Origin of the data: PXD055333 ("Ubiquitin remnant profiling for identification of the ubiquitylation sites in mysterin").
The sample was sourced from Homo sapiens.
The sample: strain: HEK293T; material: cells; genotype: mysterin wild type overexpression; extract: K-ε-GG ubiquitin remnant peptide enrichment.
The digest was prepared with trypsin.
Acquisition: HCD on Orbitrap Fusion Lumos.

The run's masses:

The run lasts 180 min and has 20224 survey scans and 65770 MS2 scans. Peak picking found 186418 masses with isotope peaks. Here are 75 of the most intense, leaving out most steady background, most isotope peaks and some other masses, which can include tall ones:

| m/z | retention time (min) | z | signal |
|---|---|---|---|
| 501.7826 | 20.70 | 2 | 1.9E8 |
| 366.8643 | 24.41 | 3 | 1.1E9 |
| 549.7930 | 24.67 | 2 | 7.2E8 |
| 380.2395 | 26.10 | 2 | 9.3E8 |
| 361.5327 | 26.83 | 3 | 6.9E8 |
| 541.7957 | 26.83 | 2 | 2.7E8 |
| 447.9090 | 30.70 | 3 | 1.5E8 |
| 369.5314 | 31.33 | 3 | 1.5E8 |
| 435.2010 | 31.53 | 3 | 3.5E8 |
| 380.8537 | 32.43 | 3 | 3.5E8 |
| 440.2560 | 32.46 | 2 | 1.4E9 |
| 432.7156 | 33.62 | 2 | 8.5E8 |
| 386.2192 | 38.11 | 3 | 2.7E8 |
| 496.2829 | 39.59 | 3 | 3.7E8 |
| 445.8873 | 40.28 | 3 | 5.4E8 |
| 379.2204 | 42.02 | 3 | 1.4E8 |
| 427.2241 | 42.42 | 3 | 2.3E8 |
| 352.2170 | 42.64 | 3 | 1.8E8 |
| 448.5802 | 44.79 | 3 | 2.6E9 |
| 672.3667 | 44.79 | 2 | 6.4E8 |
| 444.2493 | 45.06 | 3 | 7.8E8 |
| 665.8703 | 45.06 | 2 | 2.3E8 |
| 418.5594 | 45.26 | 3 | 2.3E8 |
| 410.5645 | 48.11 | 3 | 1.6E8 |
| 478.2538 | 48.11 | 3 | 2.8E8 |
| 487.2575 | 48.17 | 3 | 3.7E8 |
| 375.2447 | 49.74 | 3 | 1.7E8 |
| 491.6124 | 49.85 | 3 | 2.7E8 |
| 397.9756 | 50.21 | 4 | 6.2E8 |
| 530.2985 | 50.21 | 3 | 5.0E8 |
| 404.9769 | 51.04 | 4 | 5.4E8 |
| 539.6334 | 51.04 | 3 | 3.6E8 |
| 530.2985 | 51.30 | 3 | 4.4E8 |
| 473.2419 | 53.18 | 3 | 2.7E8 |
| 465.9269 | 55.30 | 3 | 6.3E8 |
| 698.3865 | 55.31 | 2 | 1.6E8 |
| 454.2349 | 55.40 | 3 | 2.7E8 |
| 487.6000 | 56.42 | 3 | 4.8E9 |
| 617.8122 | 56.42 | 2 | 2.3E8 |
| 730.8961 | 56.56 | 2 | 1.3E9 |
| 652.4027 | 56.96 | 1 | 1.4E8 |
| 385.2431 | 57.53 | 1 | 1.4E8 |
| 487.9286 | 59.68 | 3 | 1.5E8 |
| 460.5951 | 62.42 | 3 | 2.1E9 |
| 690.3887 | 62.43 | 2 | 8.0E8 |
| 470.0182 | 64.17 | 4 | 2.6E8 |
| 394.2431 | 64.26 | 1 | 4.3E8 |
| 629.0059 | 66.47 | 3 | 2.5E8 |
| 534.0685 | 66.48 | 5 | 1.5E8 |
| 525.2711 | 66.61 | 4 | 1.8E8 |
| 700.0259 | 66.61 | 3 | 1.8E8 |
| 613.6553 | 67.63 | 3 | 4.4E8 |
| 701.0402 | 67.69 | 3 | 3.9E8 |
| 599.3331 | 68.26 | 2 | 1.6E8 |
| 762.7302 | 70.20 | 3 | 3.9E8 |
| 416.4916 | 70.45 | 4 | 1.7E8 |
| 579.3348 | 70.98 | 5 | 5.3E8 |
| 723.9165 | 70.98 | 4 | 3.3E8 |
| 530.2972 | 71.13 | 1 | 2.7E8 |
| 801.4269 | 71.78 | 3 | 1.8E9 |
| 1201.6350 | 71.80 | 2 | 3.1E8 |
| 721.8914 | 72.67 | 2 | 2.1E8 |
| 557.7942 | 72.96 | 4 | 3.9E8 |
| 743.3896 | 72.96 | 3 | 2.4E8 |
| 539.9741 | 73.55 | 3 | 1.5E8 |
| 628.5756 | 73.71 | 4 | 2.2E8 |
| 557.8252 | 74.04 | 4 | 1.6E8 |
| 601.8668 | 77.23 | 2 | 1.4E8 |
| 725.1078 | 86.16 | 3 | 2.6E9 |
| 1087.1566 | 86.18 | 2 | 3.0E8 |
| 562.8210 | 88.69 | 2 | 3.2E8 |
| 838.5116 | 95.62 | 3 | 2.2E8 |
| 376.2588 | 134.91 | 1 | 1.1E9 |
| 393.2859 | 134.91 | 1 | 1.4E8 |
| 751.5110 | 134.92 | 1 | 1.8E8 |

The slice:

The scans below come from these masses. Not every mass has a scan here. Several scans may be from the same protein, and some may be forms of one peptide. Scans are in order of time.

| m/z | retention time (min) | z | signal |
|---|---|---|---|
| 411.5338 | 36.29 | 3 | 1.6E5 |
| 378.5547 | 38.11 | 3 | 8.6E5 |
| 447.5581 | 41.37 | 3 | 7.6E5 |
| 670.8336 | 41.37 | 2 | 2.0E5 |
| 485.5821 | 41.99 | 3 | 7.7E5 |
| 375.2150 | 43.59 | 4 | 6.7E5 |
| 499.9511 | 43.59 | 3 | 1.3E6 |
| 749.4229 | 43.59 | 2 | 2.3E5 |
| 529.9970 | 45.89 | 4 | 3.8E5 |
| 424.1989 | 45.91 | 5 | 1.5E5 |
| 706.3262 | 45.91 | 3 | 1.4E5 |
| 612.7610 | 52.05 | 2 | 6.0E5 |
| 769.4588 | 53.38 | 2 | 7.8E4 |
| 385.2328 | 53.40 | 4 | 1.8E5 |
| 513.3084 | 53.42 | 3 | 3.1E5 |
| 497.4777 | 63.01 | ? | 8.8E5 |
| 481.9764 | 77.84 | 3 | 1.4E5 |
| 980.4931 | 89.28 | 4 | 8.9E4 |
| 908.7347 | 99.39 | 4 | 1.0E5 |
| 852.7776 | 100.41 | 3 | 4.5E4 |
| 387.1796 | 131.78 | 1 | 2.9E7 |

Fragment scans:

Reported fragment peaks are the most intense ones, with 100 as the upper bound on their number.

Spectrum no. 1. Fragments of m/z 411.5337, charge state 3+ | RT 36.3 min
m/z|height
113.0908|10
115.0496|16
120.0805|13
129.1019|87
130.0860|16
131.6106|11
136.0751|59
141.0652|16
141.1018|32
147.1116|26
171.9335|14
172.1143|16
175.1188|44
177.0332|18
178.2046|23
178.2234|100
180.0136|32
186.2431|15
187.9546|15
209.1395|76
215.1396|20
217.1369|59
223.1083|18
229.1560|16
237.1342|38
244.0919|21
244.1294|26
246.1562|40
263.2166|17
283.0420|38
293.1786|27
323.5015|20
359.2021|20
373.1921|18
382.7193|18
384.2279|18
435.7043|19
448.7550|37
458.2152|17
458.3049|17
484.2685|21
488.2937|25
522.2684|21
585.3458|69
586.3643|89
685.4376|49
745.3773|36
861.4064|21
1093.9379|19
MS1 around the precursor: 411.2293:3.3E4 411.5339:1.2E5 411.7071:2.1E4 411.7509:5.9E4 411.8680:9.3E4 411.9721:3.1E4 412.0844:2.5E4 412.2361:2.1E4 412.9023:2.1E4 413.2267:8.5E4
Assignment: MLQDC[+57.0215]PK[+114.0429]AR [high, 99%]
Source protein: MAP kinase-activated protein kinase 2 (MAPKAPK2, P49137)
Annotated peaks: 175.12 (y1) | 217.14 (a2) | 246.16 (y2) | 293.18 (y4++) | 373.19 (b3) | 488.29 (y3) | 585.35 (y4) | 745.38 (y5)

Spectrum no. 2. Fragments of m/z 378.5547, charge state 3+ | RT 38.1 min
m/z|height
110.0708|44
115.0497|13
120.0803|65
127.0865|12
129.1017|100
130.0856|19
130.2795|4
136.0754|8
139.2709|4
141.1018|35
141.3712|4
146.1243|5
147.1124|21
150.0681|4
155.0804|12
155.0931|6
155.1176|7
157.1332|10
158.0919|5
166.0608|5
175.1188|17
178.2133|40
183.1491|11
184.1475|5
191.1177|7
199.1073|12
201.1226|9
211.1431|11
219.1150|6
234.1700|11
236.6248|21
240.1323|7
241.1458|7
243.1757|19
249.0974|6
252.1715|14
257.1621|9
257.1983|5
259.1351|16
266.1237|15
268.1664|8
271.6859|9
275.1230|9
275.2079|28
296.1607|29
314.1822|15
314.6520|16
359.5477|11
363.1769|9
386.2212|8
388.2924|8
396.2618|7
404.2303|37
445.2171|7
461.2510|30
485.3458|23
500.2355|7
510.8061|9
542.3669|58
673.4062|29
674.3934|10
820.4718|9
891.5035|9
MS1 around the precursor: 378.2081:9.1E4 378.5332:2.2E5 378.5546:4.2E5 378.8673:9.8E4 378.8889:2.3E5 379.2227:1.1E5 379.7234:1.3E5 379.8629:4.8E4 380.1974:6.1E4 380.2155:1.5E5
Assignment: K[+114.0429]AFMGPLKK [high, 99%]
Source protein: Large ribosomal subunit protein uL3 (RPL3, P39023)
Annotated peaks: 120.08 (immonium F) | 129.10 (y1-H2O) | 130.09 (y1-NH3) | 147.11 (y1) | 243.18 (y4++) | 257.20 (y2-H2O) | 268.17 (internal GPL) | 271.69 (y5++) | 275.21 (y2) | 314.18 (b2) | 388.29 (y3) | 396.26 (internal GPLK) | 461.25 (b3) | 485.35 (y4) | 542.37 (y5) | 673.41 (y6) | 820.47 (y7) | 891.50 (y8)

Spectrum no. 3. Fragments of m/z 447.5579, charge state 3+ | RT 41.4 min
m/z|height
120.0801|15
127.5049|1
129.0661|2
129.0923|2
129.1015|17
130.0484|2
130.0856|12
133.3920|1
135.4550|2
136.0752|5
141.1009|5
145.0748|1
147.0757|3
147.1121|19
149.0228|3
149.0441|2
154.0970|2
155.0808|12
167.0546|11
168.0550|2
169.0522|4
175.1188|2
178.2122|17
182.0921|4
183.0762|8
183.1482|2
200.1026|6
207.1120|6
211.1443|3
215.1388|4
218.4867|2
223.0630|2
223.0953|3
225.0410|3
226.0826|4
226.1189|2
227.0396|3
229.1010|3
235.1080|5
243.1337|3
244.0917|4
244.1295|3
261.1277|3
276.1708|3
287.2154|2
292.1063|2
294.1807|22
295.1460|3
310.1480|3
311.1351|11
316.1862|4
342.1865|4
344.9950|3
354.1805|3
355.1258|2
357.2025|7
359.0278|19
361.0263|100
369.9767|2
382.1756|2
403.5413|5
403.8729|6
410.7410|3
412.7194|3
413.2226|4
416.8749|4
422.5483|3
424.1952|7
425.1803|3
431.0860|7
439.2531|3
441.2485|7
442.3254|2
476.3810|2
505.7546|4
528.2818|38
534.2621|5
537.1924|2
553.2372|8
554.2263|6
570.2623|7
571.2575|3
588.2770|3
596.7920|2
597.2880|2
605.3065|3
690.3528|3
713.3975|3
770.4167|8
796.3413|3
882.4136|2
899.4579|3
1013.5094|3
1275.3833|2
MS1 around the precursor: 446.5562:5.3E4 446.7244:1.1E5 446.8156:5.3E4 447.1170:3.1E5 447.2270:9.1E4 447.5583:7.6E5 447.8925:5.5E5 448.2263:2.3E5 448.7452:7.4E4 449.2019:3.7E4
Assignment: QAQNEK[+114.0429]SFFK [high, 99%]
Source protein: ATPase WRNIP1 (WRNIP1, Q96S55)
Annotated peaks: 120.08 (immonium F) | 129.10 (y1-H2O) | 130.09 (y1-NH3) | 147.11 (y1) | 182.09 (b2-H2O) | 183.08 (b2-NH3) | 200.10 (b2) | 276.17 (y2-H2O) | 294.18 (y2) | 310.15 (b3-H2O) | 311.14 (b3-NH3) | 382.18 (internal SFF) | 424.20 (b4-H2O) | 425.18 (b4-NH3) | 441.25 (y3) | 528.28 (y4) | 553.24 (b5-H2O) | 554.23 (b5-NH3) | 770.42 (y5) | 882.41 (b7-H2O) | 899.46 (y6) | 1013.51 (y7)

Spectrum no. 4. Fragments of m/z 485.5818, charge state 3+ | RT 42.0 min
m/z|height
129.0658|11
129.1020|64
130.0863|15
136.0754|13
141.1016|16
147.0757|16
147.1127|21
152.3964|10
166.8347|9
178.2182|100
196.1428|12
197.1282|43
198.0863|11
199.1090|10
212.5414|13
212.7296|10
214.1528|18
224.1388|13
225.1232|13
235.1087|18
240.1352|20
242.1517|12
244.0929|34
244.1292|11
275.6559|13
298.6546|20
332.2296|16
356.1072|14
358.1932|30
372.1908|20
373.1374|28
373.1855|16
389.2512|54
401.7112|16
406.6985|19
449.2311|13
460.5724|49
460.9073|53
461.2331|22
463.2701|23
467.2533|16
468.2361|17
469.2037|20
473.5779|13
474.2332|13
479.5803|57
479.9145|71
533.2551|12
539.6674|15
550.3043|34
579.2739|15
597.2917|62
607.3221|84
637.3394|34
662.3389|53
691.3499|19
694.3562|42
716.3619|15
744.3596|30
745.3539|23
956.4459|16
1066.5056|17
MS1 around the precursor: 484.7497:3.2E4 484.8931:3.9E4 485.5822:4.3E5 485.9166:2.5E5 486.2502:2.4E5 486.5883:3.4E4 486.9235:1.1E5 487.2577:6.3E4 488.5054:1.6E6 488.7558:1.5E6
Assignment: QLEKDFSSMK[+114.0429]K [high, 99%]
Source protein: Large ribosomal subunit protein uL3 (RPL3, P39023)
Annotated peaks: 129.10 (y1-H2O) | 130.09 (y1-NH3) | 147.11 (y1) | 214.15 (a2) | 224.14 (b2-H2O) | 225.12 (b2-NH3) | 242.15 (b2) | 298.65 (b5-H2O++) | 372.19 (b6-H2O++) | 389.25 (y2) | 468.24 (b8++) | 479.58 (p-H2O+++) | 479.91 (p-NH3+++) | 597.29 (b5-NH3) | 607.32 (y4) | 694.36 (y5) | 744.36 (b6-NH3) | 956.45 (y7) | 1066.51 (b9)

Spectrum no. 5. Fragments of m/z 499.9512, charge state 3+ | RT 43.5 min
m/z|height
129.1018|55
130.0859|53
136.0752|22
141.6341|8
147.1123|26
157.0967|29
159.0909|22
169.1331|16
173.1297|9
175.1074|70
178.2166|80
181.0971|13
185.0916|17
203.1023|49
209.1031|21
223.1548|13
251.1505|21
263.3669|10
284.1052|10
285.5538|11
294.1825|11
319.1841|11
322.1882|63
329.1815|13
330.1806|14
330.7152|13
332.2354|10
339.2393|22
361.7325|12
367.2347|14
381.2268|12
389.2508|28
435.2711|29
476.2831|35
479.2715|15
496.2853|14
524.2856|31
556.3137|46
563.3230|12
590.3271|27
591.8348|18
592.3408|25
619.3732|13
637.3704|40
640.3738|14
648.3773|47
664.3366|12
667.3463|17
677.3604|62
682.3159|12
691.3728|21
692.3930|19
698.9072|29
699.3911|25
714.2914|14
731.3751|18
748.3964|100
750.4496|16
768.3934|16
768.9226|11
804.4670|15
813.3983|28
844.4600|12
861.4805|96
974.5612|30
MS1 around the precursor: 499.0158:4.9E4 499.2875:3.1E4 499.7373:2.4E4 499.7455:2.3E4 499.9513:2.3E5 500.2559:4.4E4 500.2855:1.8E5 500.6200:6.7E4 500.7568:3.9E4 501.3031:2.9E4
Assignment: TTLAHIIASNSK[+114.0429]K [high, 99%]
Source protein: ATPase WRNIP1 (WRNIP1, Q96S55)
Annotated peaks: 129.10 (y1-H2O) | 130.09 (y1-NH3) | 147.11 (y1) | 175.11 (a2) | 185.09 (b2-H2O) | 203.10 (b2) | 209.10 (internal AH) | 223.15 (internal HI-CO) | 251.15 (internal HI) | 319.18 (b6++) | 322.19 (internal LAH) | 330.18 (y5-H2O++) | 389.25 (y2) | 435.27 (internal LAHI) | 476.28 (y3) | 479.27 (y8-NH3++) | 496.29 (a5) | 524.29 (b5) | 556.31 (y9++) | 590.33 (y4) | 591.83 (y10++) | 592.34 (y10++ iso1) | 637.37 (b6) | 648.38 (y11++) | 677.36 (y5) | 698.91 (y12++) | 731.38 (y6-NH3) | 748.40 (y6) | 750.45 (b7) | 844.46 (y7-NH3) | 861.48 (y7) | 974.56 (y8)

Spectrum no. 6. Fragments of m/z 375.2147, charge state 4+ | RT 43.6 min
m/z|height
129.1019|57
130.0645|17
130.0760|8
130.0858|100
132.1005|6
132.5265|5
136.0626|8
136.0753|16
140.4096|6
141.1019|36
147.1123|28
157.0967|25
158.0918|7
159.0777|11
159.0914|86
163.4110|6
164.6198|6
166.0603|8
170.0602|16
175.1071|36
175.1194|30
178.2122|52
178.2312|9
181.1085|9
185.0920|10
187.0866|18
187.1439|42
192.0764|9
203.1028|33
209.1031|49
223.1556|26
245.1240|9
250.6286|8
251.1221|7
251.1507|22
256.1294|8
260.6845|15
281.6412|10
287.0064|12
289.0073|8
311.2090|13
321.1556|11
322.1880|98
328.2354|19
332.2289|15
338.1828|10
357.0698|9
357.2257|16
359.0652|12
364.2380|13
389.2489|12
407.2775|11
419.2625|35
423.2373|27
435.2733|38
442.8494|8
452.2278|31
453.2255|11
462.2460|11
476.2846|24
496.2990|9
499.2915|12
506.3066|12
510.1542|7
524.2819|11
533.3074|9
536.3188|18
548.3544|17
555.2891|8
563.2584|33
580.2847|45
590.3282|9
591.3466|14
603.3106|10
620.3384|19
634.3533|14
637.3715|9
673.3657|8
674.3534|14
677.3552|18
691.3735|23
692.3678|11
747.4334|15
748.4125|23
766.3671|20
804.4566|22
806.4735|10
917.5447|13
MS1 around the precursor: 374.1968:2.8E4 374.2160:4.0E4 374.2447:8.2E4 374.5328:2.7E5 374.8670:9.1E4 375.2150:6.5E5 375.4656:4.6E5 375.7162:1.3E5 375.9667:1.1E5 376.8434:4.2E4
The same neutral mass as scan 5, in a different charge state and at about the same time. Shared peaks include that scan's b2, b5, b6, y1, y2, y3, y4 and y5.
Assignment: TTLAHIIASNSK[+114.0429]K [high, 99%]
Source protein: ATPase WRNIP1 (WRNIP1, Q96S55)
Annotated peaks: 129.10 (y1-H2O) | 130.09 (y1-NH3) | 147.11 (y1) | 175.11 (a2) | 185.09 (b2-H2O) | 203.10 (b2) | 389.25 (y2) | 476.28 (y3) | 524.28 (b5) | 590.33 (y4) | 637.37 (b6) | 677.36 (y5)

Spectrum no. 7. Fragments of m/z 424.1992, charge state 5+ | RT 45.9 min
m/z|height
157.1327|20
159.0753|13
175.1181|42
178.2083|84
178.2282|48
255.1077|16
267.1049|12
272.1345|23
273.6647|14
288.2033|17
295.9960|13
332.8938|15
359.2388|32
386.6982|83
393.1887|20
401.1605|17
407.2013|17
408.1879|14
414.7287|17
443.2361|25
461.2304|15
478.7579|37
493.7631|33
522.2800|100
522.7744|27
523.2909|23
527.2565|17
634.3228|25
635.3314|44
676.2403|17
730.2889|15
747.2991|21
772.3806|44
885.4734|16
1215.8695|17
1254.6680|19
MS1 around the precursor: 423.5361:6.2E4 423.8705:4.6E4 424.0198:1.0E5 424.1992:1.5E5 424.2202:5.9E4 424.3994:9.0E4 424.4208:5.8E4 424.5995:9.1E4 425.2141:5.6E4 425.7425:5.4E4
Assignment: AGEEHYNC[+57.0215]ISALHK[+114.0429]SMR [high, 99%]
Source protein: ATPase WRNIP1 (WRNIP1, Q96S55)
Annotated peaks: 159.08 (internal SA) | 175.12 (y1) | 386.70 (y5++) | 393.19 (y3) | 401.16 (b7++) | 443.24 (y6++) | 478.76 (y7++) | 522.28 (y8++) | 635.33 (y4) | 772.38 (y5) | 885.47 (y6)

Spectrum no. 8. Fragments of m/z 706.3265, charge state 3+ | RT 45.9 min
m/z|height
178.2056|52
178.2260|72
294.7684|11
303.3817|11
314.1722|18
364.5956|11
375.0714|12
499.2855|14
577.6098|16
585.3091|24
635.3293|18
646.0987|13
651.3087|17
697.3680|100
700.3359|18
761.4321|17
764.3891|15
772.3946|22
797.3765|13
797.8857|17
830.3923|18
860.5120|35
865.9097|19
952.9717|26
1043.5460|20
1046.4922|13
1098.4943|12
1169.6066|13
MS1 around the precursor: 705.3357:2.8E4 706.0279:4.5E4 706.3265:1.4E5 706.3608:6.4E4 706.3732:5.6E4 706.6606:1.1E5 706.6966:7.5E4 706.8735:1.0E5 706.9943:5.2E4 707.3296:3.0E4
Assignment: AGEEHYNC[+57.0215]ISALHK[+114.0429]SMR [fairly high, 90%]
Source protein: ATPase WRNIP1 (WRNIP1, Q96S55)
Annotated peaks: 635.33 (y4) | 700.34 (p-H2O+++) | 772.39 (y5) | 797.38 (y12++) | 865.91 (y13++) | 1043.55 (y8)

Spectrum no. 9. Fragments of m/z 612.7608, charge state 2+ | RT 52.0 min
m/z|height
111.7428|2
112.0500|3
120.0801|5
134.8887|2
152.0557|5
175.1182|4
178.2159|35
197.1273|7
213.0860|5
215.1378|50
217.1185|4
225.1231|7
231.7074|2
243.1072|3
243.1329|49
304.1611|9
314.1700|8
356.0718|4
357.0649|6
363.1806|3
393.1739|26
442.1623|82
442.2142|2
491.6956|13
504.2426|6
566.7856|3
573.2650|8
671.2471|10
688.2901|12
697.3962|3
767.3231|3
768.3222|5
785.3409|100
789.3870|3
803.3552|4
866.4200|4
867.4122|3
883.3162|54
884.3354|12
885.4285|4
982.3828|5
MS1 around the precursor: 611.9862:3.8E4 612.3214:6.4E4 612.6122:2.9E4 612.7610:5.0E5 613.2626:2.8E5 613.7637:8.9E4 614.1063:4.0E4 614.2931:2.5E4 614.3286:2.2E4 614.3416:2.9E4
Assignment: unassigned

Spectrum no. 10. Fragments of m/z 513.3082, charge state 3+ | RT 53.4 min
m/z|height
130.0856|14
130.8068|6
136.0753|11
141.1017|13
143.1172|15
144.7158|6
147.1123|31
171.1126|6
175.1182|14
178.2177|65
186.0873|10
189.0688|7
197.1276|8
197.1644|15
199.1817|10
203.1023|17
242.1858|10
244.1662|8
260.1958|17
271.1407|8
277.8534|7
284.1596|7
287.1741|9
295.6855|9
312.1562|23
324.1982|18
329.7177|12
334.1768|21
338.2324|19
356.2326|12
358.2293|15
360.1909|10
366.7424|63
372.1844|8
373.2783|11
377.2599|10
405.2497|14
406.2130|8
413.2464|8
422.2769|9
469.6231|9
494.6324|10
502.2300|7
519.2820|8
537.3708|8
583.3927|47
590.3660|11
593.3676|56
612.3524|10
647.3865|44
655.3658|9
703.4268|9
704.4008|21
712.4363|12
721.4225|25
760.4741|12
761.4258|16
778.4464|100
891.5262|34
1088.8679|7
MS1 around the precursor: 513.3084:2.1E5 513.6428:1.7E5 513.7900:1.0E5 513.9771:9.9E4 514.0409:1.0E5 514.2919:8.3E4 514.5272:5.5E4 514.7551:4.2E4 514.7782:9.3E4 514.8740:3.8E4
Assignment: KIYK[+114.0429]IGQGYLIK [fairly high, 95%]; else K[+114.0429]IYKIGQGYLIK [very low, 5%]
Source protein: Large ribosomal subunit protein uL3 (RPL3, P39023)
Annotated peaks (top candidate): 130.09 (y1-NH3) | 136.08 (immonium Y) | 143.12 (internal IG-CO) | 147.11 (y1) | 171.11 (internal IG) | 186.09 (internal GQ) | 242.19 (b2) | 260.20 (y2) | 324.20 (b4++) | 334.18 (internal GYL) | 373.28 (y3) | 377.26 (a3) | 405.25 (b3) | 593.37 (y5) | 647.39 (b4) | 704.40 (y6-NH3) | 721.42 (y6) | 760.47 (b5) | 761.43 (y7-NH3) | 778.45 (y7) | 891.53 (y8)

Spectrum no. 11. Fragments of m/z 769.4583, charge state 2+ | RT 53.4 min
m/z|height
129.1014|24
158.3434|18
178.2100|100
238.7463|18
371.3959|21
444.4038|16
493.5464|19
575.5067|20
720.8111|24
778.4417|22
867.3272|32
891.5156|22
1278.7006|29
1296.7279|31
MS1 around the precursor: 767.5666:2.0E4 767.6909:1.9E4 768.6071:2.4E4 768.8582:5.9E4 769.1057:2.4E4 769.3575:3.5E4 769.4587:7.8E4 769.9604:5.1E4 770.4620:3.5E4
Assignment: KIYK[+114.0429]IGQGYLIK [fairly high, 85%]; else none of these [very low, 15%]
Source protein: Large ribosomal subunit protein uL3 (RPL3, P39023)
Annotated peaks: 129.10 (y1-H2O) | 778.44 (y7) | 891.52 (y8) | 1278.70 (b10) | 1296.73 (y10)

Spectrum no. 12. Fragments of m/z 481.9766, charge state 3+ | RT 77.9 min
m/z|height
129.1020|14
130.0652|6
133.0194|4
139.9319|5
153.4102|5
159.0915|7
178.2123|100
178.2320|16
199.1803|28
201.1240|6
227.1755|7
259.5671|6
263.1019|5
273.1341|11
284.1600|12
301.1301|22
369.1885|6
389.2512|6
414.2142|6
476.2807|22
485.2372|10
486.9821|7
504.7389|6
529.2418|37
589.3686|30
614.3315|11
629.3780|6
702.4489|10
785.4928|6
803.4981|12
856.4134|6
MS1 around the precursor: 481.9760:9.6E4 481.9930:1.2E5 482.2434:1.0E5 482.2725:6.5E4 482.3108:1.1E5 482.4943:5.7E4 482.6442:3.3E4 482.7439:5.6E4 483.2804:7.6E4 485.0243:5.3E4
Assignment: LLLSTLTLLSK[+114.0429]K [high, 99%]
Source protein: Glucosamine 6-phosphate N-acetyltransferase (GNPNAT1, Q96EK6)
Annotated peaks: 129.10 (y1-H2O) | 199.18 (a2) | 227.18 (b2) | 389.25 (y2) | 476.28 (y3) | 589.37 (y4) | 702.45 (y5) | 785.49 (y6-H2O) | 803.50 (y6)

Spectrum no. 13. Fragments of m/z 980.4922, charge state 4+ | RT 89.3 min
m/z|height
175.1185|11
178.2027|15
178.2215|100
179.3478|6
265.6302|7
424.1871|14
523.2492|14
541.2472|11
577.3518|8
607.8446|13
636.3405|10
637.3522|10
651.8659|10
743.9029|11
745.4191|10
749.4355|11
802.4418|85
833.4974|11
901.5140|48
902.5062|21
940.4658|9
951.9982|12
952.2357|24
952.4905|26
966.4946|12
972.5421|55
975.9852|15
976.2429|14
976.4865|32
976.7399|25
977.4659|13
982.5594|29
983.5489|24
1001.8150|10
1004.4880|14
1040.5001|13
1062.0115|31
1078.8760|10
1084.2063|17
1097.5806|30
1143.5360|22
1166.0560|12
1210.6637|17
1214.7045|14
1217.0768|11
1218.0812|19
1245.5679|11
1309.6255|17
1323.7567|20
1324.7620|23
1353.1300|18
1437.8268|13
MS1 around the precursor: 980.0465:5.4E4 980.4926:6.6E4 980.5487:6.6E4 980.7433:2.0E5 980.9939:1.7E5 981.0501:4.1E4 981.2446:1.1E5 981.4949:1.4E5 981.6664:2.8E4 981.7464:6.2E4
Assignment: [-17.0265]-QMLQGKPLADTMRPDTLQDYFGQSK[+114.0429]AVGQDTLLR [fairly high, 90%]
Source protein: ATPase WRNIP1 (WRNIP1, Q96S55)
Annotated peaks: 175.12 (y1) | 541.25 (b5) | 607.84 (y10++) | 743.90 (y13++) | 745.42 (y6) | 802.44 (y7) | 901.51 (y8) | 940.47 (b17++) | 972.54 (y9) | 975.99 (p-H2O++++) | 976.24 (p-NH3++++) | 976.49 (p-NH3++++ iso1) | 976.74 (p-NH3++++ iso2) | 1004.49 (b18++) | 1062.01 (b19++) | 1084.21 (y28+++) | 1143.54 (b20++) | 1214.70 (y10) | 1217.08 (b21++) | 1309.63 (b23++) | 1353.13 (b24++)

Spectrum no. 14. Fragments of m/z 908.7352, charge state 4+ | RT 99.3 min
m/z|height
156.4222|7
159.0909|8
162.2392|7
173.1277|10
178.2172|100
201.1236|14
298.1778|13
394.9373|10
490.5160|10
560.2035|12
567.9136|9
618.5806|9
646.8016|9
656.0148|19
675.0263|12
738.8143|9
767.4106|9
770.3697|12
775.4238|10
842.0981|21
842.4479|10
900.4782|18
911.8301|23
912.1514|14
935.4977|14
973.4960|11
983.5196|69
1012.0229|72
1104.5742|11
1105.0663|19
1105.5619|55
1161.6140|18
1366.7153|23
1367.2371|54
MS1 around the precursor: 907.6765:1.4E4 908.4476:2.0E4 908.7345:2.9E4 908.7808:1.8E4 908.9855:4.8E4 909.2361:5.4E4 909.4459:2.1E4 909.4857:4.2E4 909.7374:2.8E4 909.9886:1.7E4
Assignment: SLLETNEIPSLILWGPPGC[+57.0215]GK[+114.0429]TTLAHIIASNSK [low, 50%]; else SLLETNEIPSLILWGPPGC[+57.0215]GKTTLAHIIASNSK[+114.0429] [very low, 5%]; else none of these [low, 45%]
Source protein: ATPase WRNIP1 (WRNIP1, Q96S55), if the peptide is right
Annotated peaks (top candidate): 159.09 (immonium W) | 173.13 (a2) | 201.12 (b2) | 298.18 (internal IPS) | 656.01 (y18+++) | 675.03 (y19+++) | 770.37 (b7-NH3) | 900.48 (b8) | 983.52 (y18++) | 1012.02 (y19++) | 1105.07 (y20++) | 1161.61 (y21++) | 1366.72 (y25++)

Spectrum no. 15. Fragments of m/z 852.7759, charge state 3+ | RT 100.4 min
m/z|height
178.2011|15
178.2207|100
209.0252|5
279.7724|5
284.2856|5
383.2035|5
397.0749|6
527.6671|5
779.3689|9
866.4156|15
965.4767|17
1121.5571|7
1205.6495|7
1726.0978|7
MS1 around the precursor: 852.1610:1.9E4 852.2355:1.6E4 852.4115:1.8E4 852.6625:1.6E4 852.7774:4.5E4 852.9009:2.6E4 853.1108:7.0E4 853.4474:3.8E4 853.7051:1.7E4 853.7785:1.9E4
Assignment: GFFK[+114.0429]VLGQLTETGVVSPEQFMK [low, 60%]; else none of these [low, 40%]
Source protein: Glucosamine 6-phosphate N-acetyltransferase (GNPNAT1, Q96EK6), if the peptide is right
Annotated peaks: 779.37 (y6) | 866.42 (y7) | 965.48 (y8) | 1121.56 (y10) | 1205.65 (b10)

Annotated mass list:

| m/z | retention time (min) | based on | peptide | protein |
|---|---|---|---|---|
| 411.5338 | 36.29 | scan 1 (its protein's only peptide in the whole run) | MLQDC[+57.0215]PK[+114.0429]AR | MAPKAPK2 (rests on one peptide) |
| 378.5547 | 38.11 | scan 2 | K[+114.0429]AFMGPLKK | RPL3 |
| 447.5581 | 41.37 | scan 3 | QAQNEK[+114.0429]SFFK | WRNIP1 |
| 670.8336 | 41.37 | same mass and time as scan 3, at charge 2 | QAQNEK[+114.0429]SFFK | WRNIP1 |
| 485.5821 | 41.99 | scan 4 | QLEKDFSSMK[+114.0429]K | RPL3 |
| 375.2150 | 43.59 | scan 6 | TTLAHIIASNSK[+114.0429]K | WRNIP1 |
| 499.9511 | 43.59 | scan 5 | TTLAHIIASNSK[+114.0429]K | WRNIP1 |
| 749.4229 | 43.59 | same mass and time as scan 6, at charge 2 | TTLAHIIASNSK[+114.0429]K | WRNIP1 |
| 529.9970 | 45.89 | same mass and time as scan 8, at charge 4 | AGEEHYNC[+57.0215]ISALHK[+114.0429]SMR | WRNIP1 |
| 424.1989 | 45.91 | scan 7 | AGEEHYNC[+57.0215]ISALHK[+114.0429]SMR | WRNIP1 |
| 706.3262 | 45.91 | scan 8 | AGEEHYNC[+57.0215]ISALHK[+114.0429]SMR | WRNIP1 |
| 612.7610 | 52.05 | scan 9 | no label | - |
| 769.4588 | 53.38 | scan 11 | KIYK[+114.0429]IGQGYLIK | RPL3 |
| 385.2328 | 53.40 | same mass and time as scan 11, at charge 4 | KIYK[+114.0429]IGQGYLIK | RPL3 |
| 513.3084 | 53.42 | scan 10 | KIYK[+114.0429]IGQGYLIK (site uncertain) | RPL3 |
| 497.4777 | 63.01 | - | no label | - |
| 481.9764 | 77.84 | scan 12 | LLLSTLTLLSK[+114.0429]K | GNPNAT1 |
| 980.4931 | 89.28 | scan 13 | [-17.0265]-QMLQGKPLADTMRPDTLQDYFGQSK[+114.0429]AVGQDTLLR | WRNIP1 |
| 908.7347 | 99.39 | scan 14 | SLLETNEIPSLILWGPPGC[+57.0215]GK[+114.0429]TTLAHIIASNSK (uncertain) | WRNIP1, if the peptide is right |
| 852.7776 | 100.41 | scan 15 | GFFK[+114.0429]VLGQLTETGVVSPEQFMK (uncertain) | GNPNAT1, if the peptide is right |
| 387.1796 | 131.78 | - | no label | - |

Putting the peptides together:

- Scans 2, 4, 10 and 11: 3 peptides of Large ribosomal subunit protein uL3 (RPL3, P39023). These scans cover residues 145-155, 283-294 and 386-394 of its 403 residues.
- Scans 3, 5, 6, 7, 8 and 13: 4 peptides of ATPase WRNIP1 (WRNIP1, Q96S55). These scans cover residues 220-253, 275-287, 311-320 and 495-511 of its 665 residues. Scan 14 may belong here too.